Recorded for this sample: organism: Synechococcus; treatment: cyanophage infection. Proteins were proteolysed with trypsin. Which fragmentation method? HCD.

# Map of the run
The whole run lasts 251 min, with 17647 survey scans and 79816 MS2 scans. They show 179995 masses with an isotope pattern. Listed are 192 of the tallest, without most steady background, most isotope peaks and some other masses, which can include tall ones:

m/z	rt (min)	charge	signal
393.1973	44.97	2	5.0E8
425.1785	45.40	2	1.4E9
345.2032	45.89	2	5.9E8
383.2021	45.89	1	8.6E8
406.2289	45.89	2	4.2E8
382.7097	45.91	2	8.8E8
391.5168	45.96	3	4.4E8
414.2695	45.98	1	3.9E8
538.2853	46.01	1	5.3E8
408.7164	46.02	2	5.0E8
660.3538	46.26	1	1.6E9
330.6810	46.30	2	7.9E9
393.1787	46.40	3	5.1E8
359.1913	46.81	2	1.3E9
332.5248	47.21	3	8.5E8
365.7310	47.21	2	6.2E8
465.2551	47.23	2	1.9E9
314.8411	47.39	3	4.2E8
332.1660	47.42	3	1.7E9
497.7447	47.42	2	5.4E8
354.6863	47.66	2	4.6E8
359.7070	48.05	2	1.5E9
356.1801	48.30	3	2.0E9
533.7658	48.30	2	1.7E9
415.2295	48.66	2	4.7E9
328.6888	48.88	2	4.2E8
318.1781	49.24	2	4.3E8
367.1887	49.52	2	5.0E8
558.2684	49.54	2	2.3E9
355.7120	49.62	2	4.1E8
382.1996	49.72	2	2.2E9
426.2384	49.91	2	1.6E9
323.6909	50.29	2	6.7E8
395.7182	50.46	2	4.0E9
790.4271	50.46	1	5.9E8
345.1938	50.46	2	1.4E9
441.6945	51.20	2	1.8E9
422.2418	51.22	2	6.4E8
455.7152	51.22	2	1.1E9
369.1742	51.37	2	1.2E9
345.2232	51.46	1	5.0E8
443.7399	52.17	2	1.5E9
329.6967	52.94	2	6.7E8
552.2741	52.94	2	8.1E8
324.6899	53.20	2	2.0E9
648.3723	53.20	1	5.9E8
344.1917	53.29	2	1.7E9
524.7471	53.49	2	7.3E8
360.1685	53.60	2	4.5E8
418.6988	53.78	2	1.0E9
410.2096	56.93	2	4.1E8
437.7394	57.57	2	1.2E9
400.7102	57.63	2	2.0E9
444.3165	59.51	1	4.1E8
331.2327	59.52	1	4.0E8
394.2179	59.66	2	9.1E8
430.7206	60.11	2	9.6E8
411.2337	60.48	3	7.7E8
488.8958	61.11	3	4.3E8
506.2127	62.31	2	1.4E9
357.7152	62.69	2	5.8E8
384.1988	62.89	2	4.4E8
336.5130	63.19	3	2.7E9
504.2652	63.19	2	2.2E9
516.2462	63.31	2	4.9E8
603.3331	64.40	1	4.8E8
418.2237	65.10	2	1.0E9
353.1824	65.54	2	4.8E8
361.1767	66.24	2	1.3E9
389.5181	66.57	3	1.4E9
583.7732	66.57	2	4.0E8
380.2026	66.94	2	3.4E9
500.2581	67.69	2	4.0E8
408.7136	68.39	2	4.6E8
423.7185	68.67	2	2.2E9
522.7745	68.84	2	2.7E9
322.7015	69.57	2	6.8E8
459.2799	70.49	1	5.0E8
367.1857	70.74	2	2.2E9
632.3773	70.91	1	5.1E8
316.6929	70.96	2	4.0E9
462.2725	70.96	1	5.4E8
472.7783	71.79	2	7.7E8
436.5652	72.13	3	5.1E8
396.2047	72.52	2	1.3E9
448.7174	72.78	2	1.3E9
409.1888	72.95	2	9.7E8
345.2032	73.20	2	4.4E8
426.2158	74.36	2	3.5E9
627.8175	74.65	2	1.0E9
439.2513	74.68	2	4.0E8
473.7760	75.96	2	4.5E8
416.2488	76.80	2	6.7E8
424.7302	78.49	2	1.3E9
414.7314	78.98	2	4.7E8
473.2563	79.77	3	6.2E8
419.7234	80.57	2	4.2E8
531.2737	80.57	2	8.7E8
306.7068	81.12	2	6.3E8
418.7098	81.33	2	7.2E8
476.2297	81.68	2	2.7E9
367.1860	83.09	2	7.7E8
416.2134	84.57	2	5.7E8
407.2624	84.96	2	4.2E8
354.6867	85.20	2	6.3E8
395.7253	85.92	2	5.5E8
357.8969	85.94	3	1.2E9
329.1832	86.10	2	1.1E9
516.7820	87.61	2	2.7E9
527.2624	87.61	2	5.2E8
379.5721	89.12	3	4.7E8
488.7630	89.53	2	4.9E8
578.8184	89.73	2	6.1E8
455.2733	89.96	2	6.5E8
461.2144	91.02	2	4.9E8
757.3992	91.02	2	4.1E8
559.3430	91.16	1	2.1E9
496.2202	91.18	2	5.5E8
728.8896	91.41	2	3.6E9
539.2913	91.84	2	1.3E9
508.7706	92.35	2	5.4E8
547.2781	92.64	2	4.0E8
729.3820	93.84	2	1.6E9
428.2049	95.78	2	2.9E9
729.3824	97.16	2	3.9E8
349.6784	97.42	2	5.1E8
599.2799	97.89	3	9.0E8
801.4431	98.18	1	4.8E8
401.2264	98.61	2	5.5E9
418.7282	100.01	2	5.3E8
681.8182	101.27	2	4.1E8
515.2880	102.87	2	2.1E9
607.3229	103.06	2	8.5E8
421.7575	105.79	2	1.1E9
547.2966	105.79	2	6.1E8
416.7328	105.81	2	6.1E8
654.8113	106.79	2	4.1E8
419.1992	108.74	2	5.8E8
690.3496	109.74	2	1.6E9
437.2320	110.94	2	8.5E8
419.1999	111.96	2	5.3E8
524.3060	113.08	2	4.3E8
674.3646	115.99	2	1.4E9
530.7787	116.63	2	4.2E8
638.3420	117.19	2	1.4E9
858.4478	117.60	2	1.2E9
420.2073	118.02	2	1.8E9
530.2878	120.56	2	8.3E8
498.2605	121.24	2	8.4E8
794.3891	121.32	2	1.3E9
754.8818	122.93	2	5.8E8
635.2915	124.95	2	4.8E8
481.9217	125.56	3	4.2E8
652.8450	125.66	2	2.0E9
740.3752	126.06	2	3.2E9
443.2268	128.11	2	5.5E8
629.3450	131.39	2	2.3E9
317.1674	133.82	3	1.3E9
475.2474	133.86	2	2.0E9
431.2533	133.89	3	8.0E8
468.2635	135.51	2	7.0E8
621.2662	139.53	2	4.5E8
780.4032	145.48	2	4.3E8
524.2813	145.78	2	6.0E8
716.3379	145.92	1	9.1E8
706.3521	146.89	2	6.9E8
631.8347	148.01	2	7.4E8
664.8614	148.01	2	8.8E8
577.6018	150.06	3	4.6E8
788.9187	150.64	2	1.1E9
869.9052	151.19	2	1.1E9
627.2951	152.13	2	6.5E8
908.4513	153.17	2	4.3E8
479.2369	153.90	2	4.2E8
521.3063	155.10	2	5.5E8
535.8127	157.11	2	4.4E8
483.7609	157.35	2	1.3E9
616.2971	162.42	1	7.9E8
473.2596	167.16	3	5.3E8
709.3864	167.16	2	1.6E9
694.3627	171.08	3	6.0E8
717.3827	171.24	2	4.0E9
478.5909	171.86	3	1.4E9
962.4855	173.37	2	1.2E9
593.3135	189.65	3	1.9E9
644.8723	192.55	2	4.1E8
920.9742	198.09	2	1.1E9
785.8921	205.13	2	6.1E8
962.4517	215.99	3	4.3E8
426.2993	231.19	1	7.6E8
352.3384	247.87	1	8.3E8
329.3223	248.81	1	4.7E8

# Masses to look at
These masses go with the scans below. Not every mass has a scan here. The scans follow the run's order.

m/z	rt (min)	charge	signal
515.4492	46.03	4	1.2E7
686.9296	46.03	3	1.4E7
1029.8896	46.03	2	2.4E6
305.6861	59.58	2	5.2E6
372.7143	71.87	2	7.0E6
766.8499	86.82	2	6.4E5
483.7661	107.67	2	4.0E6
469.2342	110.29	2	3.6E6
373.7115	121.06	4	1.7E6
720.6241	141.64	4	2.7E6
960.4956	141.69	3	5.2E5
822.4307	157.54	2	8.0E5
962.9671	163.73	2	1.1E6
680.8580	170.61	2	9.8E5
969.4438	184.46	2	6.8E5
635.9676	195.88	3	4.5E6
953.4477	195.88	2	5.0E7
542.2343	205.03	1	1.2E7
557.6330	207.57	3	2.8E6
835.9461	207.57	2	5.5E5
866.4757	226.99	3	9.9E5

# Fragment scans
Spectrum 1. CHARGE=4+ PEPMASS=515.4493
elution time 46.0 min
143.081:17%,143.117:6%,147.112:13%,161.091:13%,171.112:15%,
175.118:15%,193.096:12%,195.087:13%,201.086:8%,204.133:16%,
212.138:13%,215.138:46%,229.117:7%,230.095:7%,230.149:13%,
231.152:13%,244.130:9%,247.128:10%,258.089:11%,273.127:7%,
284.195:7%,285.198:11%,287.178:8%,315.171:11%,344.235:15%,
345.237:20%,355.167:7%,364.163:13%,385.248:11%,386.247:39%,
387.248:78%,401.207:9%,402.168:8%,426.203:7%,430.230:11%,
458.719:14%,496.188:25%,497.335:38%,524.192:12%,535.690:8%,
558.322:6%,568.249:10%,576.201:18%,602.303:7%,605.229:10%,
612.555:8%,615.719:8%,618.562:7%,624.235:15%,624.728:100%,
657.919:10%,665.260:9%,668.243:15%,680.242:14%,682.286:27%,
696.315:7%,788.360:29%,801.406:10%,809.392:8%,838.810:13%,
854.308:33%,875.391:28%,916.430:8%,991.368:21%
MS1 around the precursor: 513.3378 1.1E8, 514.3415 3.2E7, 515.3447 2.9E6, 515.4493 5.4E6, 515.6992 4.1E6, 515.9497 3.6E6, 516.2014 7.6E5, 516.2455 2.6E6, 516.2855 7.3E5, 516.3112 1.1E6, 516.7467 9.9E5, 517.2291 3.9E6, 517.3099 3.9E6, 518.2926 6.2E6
Plausible peptides:
  STGHANNEPC(cam)HGEGSC(cam)GC(cam)K, 99%
Identified fragments: 147.112 y1 | 364.163 y3 | 524.192 y4 | 668.243 y6 | 854.308 y8 | 991.368 y9 | 496.188 y9^2+ | 576.201 y10^2+ | 624.728 y11^2+ | 838.810 y15^2+ | 605.229 y16^3+ | 624.235 y17^3+ | 657.919 y18^3+ | 568.249 b6 | 682.286 b7 | 615.719 y11-18^2+ | 680.242 y12-18^2+ | 665.260 b7-17 | 161.091 a2

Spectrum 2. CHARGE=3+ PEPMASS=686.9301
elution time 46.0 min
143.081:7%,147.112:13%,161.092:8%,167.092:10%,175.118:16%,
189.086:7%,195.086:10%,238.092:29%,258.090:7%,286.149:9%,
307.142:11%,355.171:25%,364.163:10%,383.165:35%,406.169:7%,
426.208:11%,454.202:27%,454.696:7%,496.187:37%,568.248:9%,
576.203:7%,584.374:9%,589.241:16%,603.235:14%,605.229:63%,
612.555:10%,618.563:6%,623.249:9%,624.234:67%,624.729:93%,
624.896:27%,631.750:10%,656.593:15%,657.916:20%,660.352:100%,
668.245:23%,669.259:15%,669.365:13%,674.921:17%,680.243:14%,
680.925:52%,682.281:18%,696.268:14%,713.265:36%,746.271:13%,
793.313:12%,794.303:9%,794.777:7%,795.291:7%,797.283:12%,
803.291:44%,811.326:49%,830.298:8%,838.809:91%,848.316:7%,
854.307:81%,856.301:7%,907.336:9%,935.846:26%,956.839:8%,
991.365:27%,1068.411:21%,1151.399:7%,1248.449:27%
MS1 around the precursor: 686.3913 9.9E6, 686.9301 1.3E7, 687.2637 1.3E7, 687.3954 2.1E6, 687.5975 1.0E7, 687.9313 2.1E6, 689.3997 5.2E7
Same neutral mass as scan 1, in a different charge state and at about the same time. Shared peaks include that scan's y9, y9^2+, y10^2+, y11^2+, y15^2+, y16^3+, y17^3+ and y18^3+.
Plausible peptides:
  STGHANNEPC(cam)HGEGSC(cam)GC(cam)K, 99%
Identified fragments: 147.112 y1 | 307.142 y2 | 364.163 y3 | 668.245 y6 | 797.283 y7 | 854.307 y8 | 991.365 y9 | 496.187 y9^2+ | 1151.399 y10 | 576.203 y10^2+ | 1248.449 y11 | 624.729 y11^2+ | 746.271 y13^2+ | 803.291 y14^2+ | 838.809 y15^2+ | 907.336 y16^2+ | 605.229 y16^3+ | 935.846 y17^2+ | 624.234 y17^3+ | 657.916 y18^3+ | 189.086 b2 | 383.165 b4 | 454.202 b5 | 568.248 b6 | 682.281 b7 | 811.326 b8 | 406.169 b8^2+ | 454.696 b9^2+ | 1068.411 b10 | 603.235 b11^2+ | 631.750 b12^2+ | 696.268 b13^2+ | 848.316 b16^2+ | 956.839 b18^2+ | 680.243 y12-18^2+ | 794.777 y14-17^2+ | 830.298 y15-17^2+ | 793.313 b8-18 | 794.303 b8-17 | 161.092 a2 | 355.171 a4 | 426.208 a5 | 680.925 precursor-18^3+ | 167.092 internal-GH-28 | 195.086 internal-GH | 258.090 internal-PC(cam)

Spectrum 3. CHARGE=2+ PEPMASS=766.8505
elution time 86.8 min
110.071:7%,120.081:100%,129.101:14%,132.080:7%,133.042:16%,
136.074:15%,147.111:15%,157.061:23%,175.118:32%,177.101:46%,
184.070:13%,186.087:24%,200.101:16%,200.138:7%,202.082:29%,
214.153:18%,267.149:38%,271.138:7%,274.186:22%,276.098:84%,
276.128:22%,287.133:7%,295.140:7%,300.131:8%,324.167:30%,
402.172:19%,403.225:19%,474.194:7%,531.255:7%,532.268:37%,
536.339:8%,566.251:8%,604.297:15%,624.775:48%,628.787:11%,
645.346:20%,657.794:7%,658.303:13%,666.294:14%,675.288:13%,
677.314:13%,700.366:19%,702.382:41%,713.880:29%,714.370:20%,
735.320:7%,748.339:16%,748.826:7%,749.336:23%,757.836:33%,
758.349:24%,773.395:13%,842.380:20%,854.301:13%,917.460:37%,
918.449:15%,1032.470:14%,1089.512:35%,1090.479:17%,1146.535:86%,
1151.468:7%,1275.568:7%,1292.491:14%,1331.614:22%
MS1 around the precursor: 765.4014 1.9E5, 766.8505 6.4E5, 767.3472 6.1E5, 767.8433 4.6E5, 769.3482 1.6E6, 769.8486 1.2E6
Plausible peptides:
  (cam)-GSGQGGDGSQLEEVR, 60%
Identified fragments: 175.118 y1 | 274.186 y2 | 403.225 y3 | 532.268 y4 | 645.346 y5 | 917.460 y8 | 1089.512 y10 | 1146.535 y11 | 1331.614 y13 | 202.082 b2 | 628.787 y12-18^2+ | 657.794 y13-17^2+ | 184.070 b2-18 | 757.836 precursor-18^2+ | 300.131 internal-GQGG

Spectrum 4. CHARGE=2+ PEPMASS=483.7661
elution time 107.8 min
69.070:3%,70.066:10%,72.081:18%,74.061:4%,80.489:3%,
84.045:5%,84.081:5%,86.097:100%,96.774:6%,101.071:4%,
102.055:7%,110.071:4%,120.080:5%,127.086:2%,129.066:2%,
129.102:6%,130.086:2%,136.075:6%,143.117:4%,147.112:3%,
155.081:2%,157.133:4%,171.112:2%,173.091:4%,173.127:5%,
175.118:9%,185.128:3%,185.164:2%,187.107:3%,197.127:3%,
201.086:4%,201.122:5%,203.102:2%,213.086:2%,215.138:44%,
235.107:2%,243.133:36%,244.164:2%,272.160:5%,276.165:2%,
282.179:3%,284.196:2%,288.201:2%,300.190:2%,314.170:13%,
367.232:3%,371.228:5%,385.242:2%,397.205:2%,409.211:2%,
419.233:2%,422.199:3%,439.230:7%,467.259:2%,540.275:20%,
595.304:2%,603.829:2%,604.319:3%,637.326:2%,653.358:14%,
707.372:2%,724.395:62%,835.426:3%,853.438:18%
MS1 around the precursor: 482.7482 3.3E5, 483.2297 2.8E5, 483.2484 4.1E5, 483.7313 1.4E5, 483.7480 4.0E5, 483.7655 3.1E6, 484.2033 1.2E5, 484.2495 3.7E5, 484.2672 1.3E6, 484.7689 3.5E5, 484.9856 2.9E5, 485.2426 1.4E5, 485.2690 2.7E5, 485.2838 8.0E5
Plausible peptides:
  IEALTYTR, 99%
Identified fragments: 175.118 y1 | 276.165 y2 | 439.230 y3 | 540.275 y4 | 653.358 y5 | 724.395 y6 | 853.438 y7 | 243.133 b2 | 314.170 b3 | 422.199 y3-17 | 707.372 y6-17 | 835.426 y7-18 | 215.138 a2 | 157.133 internal-AL-28 | 173.091 internal-EA-28 | 185.128 internal-AL | 201.086 internal-EA | 74.061 immonium T | 84.045 immonium E-18 | 86.097 immonium L/I | 102.055 immonium E | 136.075 immonium Y

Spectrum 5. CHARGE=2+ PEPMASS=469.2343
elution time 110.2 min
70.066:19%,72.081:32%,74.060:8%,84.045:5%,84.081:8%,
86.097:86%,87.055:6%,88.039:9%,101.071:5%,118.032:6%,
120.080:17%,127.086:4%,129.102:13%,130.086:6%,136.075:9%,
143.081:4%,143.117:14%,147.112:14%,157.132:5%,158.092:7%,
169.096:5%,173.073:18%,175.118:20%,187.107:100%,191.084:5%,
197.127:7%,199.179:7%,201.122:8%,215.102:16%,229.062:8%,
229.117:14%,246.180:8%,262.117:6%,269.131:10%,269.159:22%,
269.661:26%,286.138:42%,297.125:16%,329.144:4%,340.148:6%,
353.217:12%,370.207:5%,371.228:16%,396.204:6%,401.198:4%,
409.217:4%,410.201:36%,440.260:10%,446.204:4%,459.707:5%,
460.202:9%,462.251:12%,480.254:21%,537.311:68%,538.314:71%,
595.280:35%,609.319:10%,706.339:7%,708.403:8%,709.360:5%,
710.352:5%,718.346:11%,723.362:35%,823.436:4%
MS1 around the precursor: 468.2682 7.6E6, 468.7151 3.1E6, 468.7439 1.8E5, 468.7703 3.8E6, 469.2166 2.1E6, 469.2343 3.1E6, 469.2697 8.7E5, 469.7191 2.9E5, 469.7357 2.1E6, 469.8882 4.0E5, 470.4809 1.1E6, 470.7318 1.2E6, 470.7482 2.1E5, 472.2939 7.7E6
Plausible peptides:
  DVNFSEVK, 99%
Identified fragments: 147.112 y1 | 246.180 y2 | 462.251 y4 | 609.319 y5 | 723.362 y6 | 215.102 b2 | 329.144 b3 | 129.102 y1-18 | 130.086 y1-17 | 706.339 y6-17 | 88.039 a1 | 187.107 a2 | 72.081 immonium V | 84.045 immonium E-18 | 84.081 immonium K-17 | 87.055 immonium N | 120.080 immonium F

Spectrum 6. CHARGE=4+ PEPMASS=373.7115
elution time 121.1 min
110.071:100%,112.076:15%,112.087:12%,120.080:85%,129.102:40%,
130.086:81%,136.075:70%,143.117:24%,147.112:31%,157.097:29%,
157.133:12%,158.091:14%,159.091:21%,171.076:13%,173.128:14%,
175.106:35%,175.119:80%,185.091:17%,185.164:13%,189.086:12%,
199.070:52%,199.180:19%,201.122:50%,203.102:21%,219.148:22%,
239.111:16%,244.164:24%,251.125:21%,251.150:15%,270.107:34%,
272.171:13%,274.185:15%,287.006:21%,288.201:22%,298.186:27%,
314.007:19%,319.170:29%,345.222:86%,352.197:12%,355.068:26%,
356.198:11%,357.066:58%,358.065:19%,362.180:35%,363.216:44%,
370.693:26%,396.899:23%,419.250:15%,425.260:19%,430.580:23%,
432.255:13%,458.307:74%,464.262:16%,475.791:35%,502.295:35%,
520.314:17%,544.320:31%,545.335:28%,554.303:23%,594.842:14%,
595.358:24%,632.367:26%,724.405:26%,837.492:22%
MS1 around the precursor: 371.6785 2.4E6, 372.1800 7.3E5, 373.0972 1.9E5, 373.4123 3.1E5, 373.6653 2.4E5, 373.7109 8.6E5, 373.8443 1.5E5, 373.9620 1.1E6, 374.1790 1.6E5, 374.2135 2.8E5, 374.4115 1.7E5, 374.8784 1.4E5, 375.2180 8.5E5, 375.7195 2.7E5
Plausible peptides:
  TTTTHLIEHLAVR, 99%
Identified fragments: 175.119 y1 | 274.185 y2 | 345.222 y3 | 458.307 y4 | 595.358 y5 | 298.186 y5^2+ | 724.405 y6 | 837.492 y7 | 419.250 y7^2+ | 475.791 y8^2+ | 544.320 y9^2+ | 363.216 y9^3+ | 594.842 y10^2+ | 396.899 y10^3+ | 430.580 y11^3+ | 464.262 y12^3+ | 203.102 b2 | 158.091 y1-17 | 185.091 b2-18 | 319.170 b6-18^2+ | 175.106 a2 | 239.111 internal-TH | 251.150 internal-HL | 352.197 internal-THL | 110.071 immonium H | 112.087 immonium R-17

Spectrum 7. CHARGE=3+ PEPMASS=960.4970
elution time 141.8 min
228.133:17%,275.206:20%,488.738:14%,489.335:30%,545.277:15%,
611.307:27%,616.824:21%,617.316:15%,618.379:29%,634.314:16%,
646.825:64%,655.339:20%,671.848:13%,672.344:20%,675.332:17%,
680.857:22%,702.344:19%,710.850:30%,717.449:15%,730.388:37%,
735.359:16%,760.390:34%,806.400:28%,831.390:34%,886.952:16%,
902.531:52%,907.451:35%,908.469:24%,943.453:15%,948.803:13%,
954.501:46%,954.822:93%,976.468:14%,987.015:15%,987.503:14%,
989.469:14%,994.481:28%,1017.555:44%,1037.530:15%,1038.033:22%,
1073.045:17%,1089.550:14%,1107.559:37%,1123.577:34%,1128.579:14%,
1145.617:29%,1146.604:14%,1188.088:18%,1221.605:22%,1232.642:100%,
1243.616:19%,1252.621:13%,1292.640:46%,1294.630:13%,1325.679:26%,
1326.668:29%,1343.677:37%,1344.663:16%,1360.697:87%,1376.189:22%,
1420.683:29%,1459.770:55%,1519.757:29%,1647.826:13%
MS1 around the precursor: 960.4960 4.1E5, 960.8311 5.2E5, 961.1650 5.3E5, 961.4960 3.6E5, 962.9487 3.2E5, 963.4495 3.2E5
Plausible peptides:
  KTFQETATSLNAQVQSQDGQVETLKK, 99%
Identified fragments: 275.206 y2 | 489.335 y4 | 618.379 y5 | 717.449 y6 | 902.531 y8 | 1017.555 y9 | 1145.617 y10 | 1232.642 y11 | 616.824 y11^2+ | 1360.697 y12 | 680.857 y12^2+ | 1459.770 y13 | 730.388 y13^2+ | 886.952 y16^2+ | 987.015 y18^2+ | 1037.530 y19^2+ | 1073.045 y20^2+ | 1123.577 y21^2+ | 1188.088 y22^2+ | 1325.679 y24^2+ | 1376.189 y25^2+ | 634.314 b5 | 735.359 b6 | 806.400 b7 | 907.451 b8 | 994.481 b9 | 1107.559 b10 | 1221.605 b11 | 611.307 b11^2+ | 1292.640 b12 | 646.825 b12^2+ | 1420.683 b13 | 710.850 b13^2+ | 1519.757 b14 | 760.390 b14^2+ | 1647.826 b15 | 989.469 b18^2+ | 1128.579 y10-17 | 1343.677 y12-17 | 671.848 y12-18^2+ | 672.344 y12-17^2+ | 1243.616 y23-17^2+ | 976.468 b9-18 | 488.738 b9-18^2+ | 1089.550 b10-18 | 545.277 b10-18^2+ | 702.344 b13-17^2+ | 1294.630 b24-17^2+ | 954.501 precursor-18^3+ | 954.822 precursor-17^3+ | 228.133 internal-LN | 1038.033 y19^2+ 13C

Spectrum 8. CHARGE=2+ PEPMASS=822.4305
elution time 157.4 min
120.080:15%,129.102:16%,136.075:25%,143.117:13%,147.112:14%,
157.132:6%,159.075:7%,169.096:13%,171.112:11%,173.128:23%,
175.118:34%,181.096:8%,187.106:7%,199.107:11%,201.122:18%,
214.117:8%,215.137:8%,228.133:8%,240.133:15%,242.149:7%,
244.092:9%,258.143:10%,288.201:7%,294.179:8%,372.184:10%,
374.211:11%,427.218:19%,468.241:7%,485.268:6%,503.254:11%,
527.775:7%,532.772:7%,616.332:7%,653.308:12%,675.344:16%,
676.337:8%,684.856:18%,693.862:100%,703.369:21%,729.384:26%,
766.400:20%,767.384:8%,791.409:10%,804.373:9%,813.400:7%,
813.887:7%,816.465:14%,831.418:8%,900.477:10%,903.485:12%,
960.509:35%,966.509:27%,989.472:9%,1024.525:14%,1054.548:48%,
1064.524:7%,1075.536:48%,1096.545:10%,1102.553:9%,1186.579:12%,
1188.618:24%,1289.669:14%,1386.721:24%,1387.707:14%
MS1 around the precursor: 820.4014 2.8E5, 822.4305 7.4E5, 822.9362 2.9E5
Plausible peptides:
  VSAPTLDGSLSLEAQR, 99%
Identified fragments: 175.118 y1 | 374.211 y3 | 503.254 y4 | 616.332 y5 | 703.369 y6 | 816.465 y7 | 903.485 y8 | 960.509 y9 | 1075.536 y10 | 1188.618 y11 | 1289.669 y12 | 1386.721 y13 | 693.862 y13^2+ | 729.384 y14^2+ | 187.106 b2 | 258.143 b3 | 684.856 y13-18^2+ | 169.096 b2-18 | 240.133 b3-18 | 159.075 internal-SA | 171.112 internal-PT-28 | 173.128 internal-SL-28 | 181.096 internal-PT-18 | 199.107 internal-PT | 201.122 internal-SL | 215.137 internal-TL | 427.218 internal-PTLD

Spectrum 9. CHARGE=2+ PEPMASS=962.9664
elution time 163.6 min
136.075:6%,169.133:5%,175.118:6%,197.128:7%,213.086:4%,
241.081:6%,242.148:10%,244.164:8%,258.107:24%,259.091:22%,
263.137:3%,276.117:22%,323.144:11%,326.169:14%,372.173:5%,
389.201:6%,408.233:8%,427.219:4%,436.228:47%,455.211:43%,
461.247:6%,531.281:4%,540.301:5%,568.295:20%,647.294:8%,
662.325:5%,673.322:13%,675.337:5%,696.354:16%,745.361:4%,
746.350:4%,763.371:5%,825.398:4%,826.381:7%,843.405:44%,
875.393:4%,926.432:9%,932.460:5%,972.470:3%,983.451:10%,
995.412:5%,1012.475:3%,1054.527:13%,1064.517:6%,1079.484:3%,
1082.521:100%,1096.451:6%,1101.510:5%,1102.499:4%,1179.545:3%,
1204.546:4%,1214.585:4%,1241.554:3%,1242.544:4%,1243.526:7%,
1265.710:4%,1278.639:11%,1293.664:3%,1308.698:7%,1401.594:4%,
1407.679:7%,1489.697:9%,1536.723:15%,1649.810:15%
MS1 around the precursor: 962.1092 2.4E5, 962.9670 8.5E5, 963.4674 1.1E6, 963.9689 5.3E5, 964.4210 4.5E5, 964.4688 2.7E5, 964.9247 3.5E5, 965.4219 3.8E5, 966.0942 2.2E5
Plausible peptides:
  HGGAIPETYGVPVEEIQE, 99%
Identified fragments: 276.117 y2 | 389.201 y3 | 746.350 y6 | 843.405 y7 | 1489.697 y13 | 323.144 b4 | 436.228 b5 | 662.325 b7 | 763.371 b8 | 926.432 b9 | 983.451 b10 | 1082.521 b11 | 1278.639 b13 | 1407.679 b14 | 1536.723 b15 | 1649.810 b16 | 258.107 y2-18 | 259.091 y2-17 | 372.173 y3-17 | 826.381 y7-17 | 745.361 b8-18 | 1064.517 b11-18 | 408.233 a5 | 1054.527 a11 | 169.133 internal-VP-28 | 197.128 internal-VP | 242.148 internal-IQ | 326.169 internal-PVE | 455.211 internal-PVEE | 568.295 internal-PVEEI | 696.354 internal-PVEEIQ | 136.075 immonium Y

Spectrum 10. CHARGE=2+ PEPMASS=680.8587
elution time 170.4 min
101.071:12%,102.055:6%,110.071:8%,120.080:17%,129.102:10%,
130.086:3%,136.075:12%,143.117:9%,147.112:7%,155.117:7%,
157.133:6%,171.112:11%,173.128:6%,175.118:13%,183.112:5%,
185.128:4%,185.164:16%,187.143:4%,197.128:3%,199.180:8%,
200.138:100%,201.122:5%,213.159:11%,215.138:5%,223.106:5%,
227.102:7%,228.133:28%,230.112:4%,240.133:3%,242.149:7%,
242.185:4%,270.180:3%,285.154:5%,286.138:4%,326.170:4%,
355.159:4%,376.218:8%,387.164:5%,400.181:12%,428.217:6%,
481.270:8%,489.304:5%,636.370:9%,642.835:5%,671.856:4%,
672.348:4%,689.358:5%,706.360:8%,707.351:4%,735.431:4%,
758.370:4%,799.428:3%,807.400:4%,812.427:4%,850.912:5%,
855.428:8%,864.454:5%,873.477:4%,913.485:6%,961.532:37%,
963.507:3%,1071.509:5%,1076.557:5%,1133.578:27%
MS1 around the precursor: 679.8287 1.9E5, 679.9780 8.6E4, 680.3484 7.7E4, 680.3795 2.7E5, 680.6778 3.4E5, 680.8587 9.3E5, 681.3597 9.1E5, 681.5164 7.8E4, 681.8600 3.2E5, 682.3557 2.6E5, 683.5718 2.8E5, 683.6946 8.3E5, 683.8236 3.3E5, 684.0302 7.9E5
Plausible peptides:
  (cam)-GLGDPEVFLTQK, 70%
Identified fragments: 147.112 y1 | 376.218 y3 | 489.304 y4 | 636.370 y5 | 735.431 y6 | 961.532 y8 | 481.270 y8^2+ | 1076.557 y9 | 1133.578 y10 | 228.133 b2 | 285.154 b3 | 400.181 b4 | 129.102 y1-18 | 130.086 y1-17 | 200.138 a2 | 671.856 precursor-18^2+ | 672.348 precursor-17^2+ | 143.117 internal-LG-28 | 171.112 internal-LG | 187.143 internal-LT-28 | 197.128 internal-LT-18 | 215.138 internal-LT | 227.102 internal-PE | 230.112 internal-TQ | 286.138 internal-LGD | 326.170 internal-PEV | 101.071 immonium Q | 102.055 immonium E | 120.080 immonium F

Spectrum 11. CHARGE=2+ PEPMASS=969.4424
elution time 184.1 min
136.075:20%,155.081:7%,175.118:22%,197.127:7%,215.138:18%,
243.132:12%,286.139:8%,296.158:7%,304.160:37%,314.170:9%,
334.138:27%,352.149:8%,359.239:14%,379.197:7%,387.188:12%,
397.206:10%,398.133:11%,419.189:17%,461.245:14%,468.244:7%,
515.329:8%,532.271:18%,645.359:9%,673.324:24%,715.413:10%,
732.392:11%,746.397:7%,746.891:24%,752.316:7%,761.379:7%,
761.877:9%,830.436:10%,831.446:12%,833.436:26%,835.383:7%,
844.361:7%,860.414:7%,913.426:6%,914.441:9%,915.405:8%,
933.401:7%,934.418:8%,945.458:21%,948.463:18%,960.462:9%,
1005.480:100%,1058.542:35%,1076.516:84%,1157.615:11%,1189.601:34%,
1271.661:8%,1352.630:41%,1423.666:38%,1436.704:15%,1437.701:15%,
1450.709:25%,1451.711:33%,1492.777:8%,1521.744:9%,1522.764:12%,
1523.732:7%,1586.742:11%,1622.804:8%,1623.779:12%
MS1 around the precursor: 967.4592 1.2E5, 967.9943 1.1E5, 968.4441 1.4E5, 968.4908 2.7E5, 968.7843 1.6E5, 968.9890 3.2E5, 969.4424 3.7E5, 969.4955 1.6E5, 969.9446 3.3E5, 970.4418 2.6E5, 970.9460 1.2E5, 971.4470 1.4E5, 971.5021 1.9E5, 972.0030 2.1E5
Plausible peptides:
  YSTYAM(diox)LAGDTSILDER, 90%
Identified fragments: 175.118 y1 | 304.160 y2 | 419.189 y3 | 532.271 y4 | 645.359 y5 | 732.392 y6 | 833.436 y7 | 948.463 y8 | 1005.480 y9 | 1076.516 y10 | 1189.601 y11 | 1352.630 y12 | 1423.666 y13 | 1586.742 y14 | 352.149 b3 | 933.401 b8 | 835.383 y15-18^2+ | 334.138 b3-18 | 844.361 b7-18 | 136.075 immonium Y

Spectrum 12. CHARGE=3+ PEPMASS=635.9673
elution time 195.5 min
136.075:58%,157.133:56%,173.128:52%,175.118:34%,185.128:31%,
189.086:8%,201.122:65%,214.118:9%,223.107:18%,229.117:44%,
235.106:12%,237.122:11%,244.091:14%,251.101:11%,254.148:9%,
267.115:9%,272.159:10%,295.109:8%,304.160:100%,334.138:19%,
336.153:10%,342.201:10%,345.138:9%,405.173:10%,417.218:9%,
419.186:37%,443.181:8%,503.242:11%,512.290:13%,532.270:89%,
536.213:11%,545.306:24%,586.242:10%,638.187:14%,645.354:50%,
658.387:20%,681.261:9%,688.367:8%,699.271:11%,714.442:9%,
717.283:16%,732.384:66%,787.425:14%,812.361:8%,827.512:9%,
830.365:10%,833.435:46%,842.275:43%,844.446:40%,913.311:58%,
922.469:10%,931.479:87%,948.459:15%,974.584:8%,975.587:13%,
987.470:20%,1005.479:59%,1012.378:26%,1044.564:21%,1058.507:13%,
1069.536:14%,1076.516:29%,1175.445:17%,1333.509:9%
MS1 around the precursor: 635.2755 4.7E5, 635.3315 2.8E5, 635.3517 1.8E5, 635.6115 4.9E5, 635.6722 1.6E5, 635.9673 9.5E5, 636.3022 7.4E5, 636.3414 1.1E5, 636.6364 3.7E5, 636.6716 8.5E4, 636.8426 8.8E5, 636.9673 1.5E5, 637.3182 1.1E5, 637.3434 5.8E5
Compared with scan 11, this peptide measures about 31.99 Da lighter. Recurring here: that scan's y3, y4, y5, y6, y7, y8, y9 and y10.
Plausible peptides:
  YSTYAMLAGDTSILDER, 99%
Identified fragments: 175.118 y1 | 304.160 y2 | 419.186 y3 | 532.270 y4 | 645.354 y5 | 732.384 y6 | 833.435 y7 | 417.218 y7^2+ | 948.459 y8 | 1005.479 y9 | 503.242 y9^2+ | 1076.516 y10 | 251.101 b2 | 586.242 b5 | 717.283 b6 | 830.365 b7 | 987.470 y9-18 | 1058.507 y10-18 | 334.138 b3-18 | 699.271 b6-18 | 812.361 b7-18 | 223.107 a2 | 157.133 internal-LA-28 | 173.128 internal-SI-28 | 185.128 internal-LA | 189.086 internal-ST | 201.122 internal-SI | 235.106 internal-YA | 244.091 internal-AGD | 336.153 internal-TYA | 345.138 internal-AGDT | 136.075 immonium Y
Likely interfering peptide: DLLSGEIGALER, 2+, precursor 636.84. Ions: 229.117 b2 | 342.201 b3 | 658.387 y6 | 787.425 y7 | 844.446 y8 | 931.479 y9 | 1044.564 y10

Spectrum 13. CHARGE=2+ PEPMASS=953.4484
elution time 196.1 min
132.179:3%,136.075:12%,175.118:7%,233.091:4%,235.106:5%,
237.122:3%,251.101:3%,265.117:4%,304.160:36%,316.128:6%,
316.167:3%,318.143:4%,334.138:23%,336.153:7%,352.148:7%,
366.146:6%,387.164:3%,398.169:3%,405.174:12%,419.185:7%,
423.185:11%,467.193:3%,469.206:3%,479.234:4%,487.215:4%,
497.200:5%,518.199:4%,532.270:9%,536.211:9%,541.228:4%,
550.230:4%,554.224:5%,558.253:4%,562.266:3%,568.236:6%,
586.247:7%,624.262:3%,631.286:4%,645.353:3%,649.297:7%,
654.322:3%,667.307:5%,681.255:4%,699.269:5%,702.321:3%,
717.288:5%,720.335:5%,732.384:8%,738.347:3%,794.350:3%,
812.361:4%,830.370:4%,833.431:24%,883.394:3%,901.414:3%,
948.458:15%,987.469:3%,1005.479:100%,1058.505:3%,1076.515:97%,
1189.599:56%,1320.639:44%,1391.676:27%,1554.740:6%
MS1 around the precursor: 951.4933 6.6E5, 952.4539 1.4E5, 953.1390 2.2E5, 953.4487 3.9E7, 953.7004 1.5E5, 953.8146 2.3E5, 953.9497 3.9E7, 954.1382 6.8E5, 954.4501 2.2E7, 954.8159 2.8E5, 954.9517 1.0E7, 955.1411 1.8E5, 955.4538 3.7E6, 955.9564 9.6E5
Same neutral mass as scan 12, in a different charge state. Recurring here: scan 12's y3, y4, y5, y6, y7, y8, y9 and y10.
Plausible peptides:
  YSTYAMLAGDTSILDER, 99%
Identified fragments: 175.118 y1 | 304.160 y2 | 419.185 y3 | 532.270 y4 | 645.353 y5 | 732.384 y6 | 833.431 y7 | 948.458 y8 | 1005.479 y9 | 1076.515 y10 | 1189.599 y11 | 1320.639 y12 | 1391.676 y13 | 1554.740 y14 | 251.101 b2 | 352.148 b3 | 586.247 b5 | 717.288 b6 | 830.370 b7 | 901.414 b8 | 987.469 y9-18 | 1058.505 y10-18 | 233.091 b2-18 | 334.138 b3-18 | 497.200 b4-18 | 568.236 b5-18 | 812.361 b7-18 | 883.394 b8-18 | 558.253 a5 | 235.106 internal-YA | 237.122 internal-TY-28 | 265.117 internal-TY | 316.167 internal-AML | 318.143 internal-TYA-18 | 336.153 internal-TYA | 366.146 internal-YAM | 423.185 internal-STYA | 467.193 internal-TYAM | 136.075 immonium Y

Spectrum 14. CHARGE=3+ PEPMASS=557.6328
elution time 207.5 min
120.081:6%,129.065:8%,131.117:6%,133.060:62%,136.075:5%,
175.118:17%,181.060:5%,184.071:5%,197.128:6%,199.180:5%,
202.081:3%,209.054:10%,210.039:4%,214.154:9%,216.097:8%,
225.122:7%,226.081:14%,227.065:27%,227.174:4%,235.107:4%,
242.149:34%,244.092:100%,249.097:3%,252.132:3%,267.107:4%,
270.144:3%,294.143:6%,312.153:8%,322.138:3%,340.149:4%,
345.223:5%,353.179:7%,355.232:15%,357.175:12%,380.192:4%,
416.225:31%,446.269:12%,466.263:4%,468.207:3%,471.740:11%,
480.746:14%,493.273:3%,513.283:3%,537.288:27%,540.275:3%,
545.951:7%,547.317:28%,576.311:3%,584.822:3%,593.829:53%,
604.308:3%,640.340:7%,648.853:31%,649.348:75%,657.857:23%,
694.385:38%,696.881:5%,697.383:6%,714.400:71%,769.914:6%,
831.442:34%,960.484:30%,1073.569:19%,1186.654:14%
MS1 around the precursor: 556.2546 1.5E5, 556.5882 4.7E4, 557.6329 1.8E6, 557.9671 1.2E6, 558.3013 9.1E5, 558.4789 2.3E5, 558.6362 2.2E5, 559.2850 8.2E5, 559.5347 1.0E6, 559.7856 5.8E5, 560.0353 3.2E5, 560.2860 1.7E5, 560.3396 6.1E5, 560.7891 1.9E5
Plausible peptides:
  DQLQLLEHFTTAVR, 99%
Identified fragments: 175.118 y1 | 345.223 y3 | 446.269 y4 | 547.317 y5 | 694.385 y6 | 831.442 y7 | 416.225 y7^2+ | 960.484 y8 | 480.746 y8^2+ | 1073.569 y9 | 537.288 y9^2+ | 1186.654 y10 | 593.829 y10^2+ | 657.857 y11^2+ | 714.400 y12^2+ | 244.092 b2 | 357.175 b3 | 471.740 y8-18^2+ | 584.822 y10-18^2+ | 648.853 y11-18^2+ | 649.348 y11-17^2+ | 769.914 y13-17^2+ | 226.081 b2-18 | 227.065 b2-17 | 340.149 b3-17 | 468.207 b4-17 | 604.308 b10-18^2+ | 216.097 a2 | 199.180 internal-LL-28 | 214.154 internal-QL-28 | 227.174 internal-LL | 242.149 internal-QL | 249.097 internal-EH-18 | 267.107 internal-EH | 355.232 internal-LQL | 380.192 internal-LEH | 493.273 internal-LLEH | 120.081 immonium F

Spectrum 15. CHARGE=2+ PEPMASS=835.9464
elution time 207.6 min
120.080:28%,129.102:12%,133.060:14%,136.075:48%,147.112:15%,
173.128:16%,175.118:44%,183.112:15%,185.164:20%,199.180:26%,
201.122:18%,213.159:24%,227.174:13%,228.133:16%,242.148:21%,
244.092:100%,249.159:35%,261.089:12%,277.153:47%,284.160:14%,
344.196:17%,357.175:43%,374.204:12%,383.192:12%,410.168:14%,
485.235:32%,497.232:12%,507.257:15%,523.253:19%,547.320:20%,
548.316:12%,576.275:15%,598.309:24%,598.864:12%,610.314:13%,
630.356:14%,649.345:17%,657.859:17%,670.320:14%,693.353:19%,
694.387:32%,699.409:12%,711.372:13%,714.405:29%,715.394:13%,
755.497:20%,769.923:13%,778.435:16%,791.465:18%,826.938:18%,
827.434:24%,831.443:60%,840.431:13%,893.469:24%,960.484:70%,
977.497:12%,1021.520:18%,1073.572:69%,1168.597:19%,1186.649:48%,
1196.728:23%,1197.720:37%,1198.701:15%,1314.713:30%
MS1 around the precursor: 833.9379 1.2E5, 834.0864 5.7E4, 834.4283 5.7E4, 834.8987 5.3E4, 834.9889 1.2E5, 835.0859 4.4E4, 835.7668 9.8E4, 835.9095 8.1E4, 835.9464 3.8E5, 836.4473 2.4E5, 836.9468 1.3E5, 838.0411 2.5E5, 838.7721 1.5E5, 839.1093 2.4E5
Same neutral mass as scan 14, at another charge and at about the same time. Recurring here: that scan's y5, y6, y7, y8, y9, y10, y11^2+ and y12^2+.
Plausible peptides:
  DQLQLLEHFTTAVR, 99%
Identified fragments: 175.118 y1 | 547.320 y5 | 694.387 y6 | 831.443 y7 | 960.484 y8 | 1073.572 y9 | 1186.649 y10 | 1314.713 y11 | 657.859 y11^2+ | 714.405 y12^2+ | 778.435 y13^2+ | 244.092 b2 | 357.175 b3 | 485.235 b4 | 598.309 b5 | 840.431 b7 | 977.497 b8 | 649.345 y11-17^2+ | 769.923 y13-17^2+ | 826.938 precursor-18^2+ | 827.434 precursor-17^2+ | 199.180 internal-LL-28 | 227.174 internal-LL | 242.148 internal-QL | 120.080 immonium F

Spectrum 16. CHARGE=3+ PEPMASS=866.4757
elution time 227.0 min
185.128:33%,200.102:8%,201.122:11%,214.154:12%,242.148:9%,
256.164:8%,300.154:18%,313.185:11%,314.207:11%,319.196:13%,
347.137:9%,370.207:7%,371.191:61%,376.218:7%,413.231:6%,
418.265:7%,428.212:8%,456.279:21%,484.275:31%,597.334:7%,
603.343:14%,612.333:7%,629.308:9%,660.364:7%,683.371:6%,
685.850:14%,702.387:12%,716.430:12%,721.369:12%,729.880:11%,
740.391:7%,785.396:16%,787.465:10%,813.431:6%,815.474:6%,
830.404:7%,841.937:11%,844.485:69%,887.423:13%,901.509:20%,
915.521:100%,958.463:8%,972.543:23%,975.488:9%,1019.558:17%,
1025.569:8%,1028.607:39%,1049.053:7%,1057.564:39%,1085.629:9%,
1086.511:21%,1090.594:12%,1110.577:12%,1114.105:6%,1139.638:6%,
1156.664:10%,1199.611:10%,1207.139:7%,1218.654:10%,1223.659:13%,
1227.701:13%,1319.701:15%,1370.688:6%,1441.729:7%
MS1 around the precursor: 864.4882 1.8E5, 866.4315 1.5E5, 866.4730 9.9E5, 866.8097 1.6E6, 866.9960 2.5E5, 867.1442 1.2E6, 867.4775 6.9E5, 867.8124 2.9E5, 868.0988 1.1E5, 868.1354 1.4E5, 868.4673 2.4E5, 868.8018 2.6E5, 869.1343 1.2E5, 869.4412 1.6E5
Plausible peptides: not identified

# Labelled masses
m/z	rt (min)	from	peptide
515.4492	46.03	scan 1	STGHANNEPC(cam)HGEGSC(cam)GC(cam)K
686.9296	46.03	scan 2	STGHANNEPC(cam)HGEGSC(cam)GC(cam)K
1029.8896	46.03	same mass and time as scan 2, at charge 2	STGHANNEPC(cam)HGEGSC(cam)GC(cam)K
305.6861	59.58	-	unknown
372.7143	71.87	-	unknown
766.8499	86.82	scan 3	(cam)-GSGQGGDGSQLEEVR (uncertain)
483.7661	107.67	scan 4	IEALTYTR
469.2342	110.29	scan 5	DVNFSEVK
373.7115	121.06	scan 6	TTTTHLIEHLAVR
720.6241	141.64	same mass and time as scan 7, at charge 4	KTFQETATSLNAQVQSQDGQVETLKK
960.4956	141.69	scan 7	KTFQETATSLNAQVQSQDGQVETLKK
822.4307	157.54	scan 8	VSAPTLDGSLSLEAQR
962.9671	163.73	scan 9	HGGAIPETYGVPVEEIQE
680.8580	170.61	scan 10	(cam)-GLGDPEVFLTQK (uncertain)
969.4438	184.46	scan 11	YSTYAM(diox)LAGDTSILDER
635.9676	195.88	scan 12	YSTYAMLAGDTSILDER
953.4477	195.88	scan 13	YSTYAMLAGDTSILDER
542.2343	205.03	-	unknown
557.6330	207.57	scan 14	DQLQLLEHFTTAVR
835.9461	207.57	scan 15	DQLQLLEHFTTAVR
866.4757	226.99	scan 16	unknown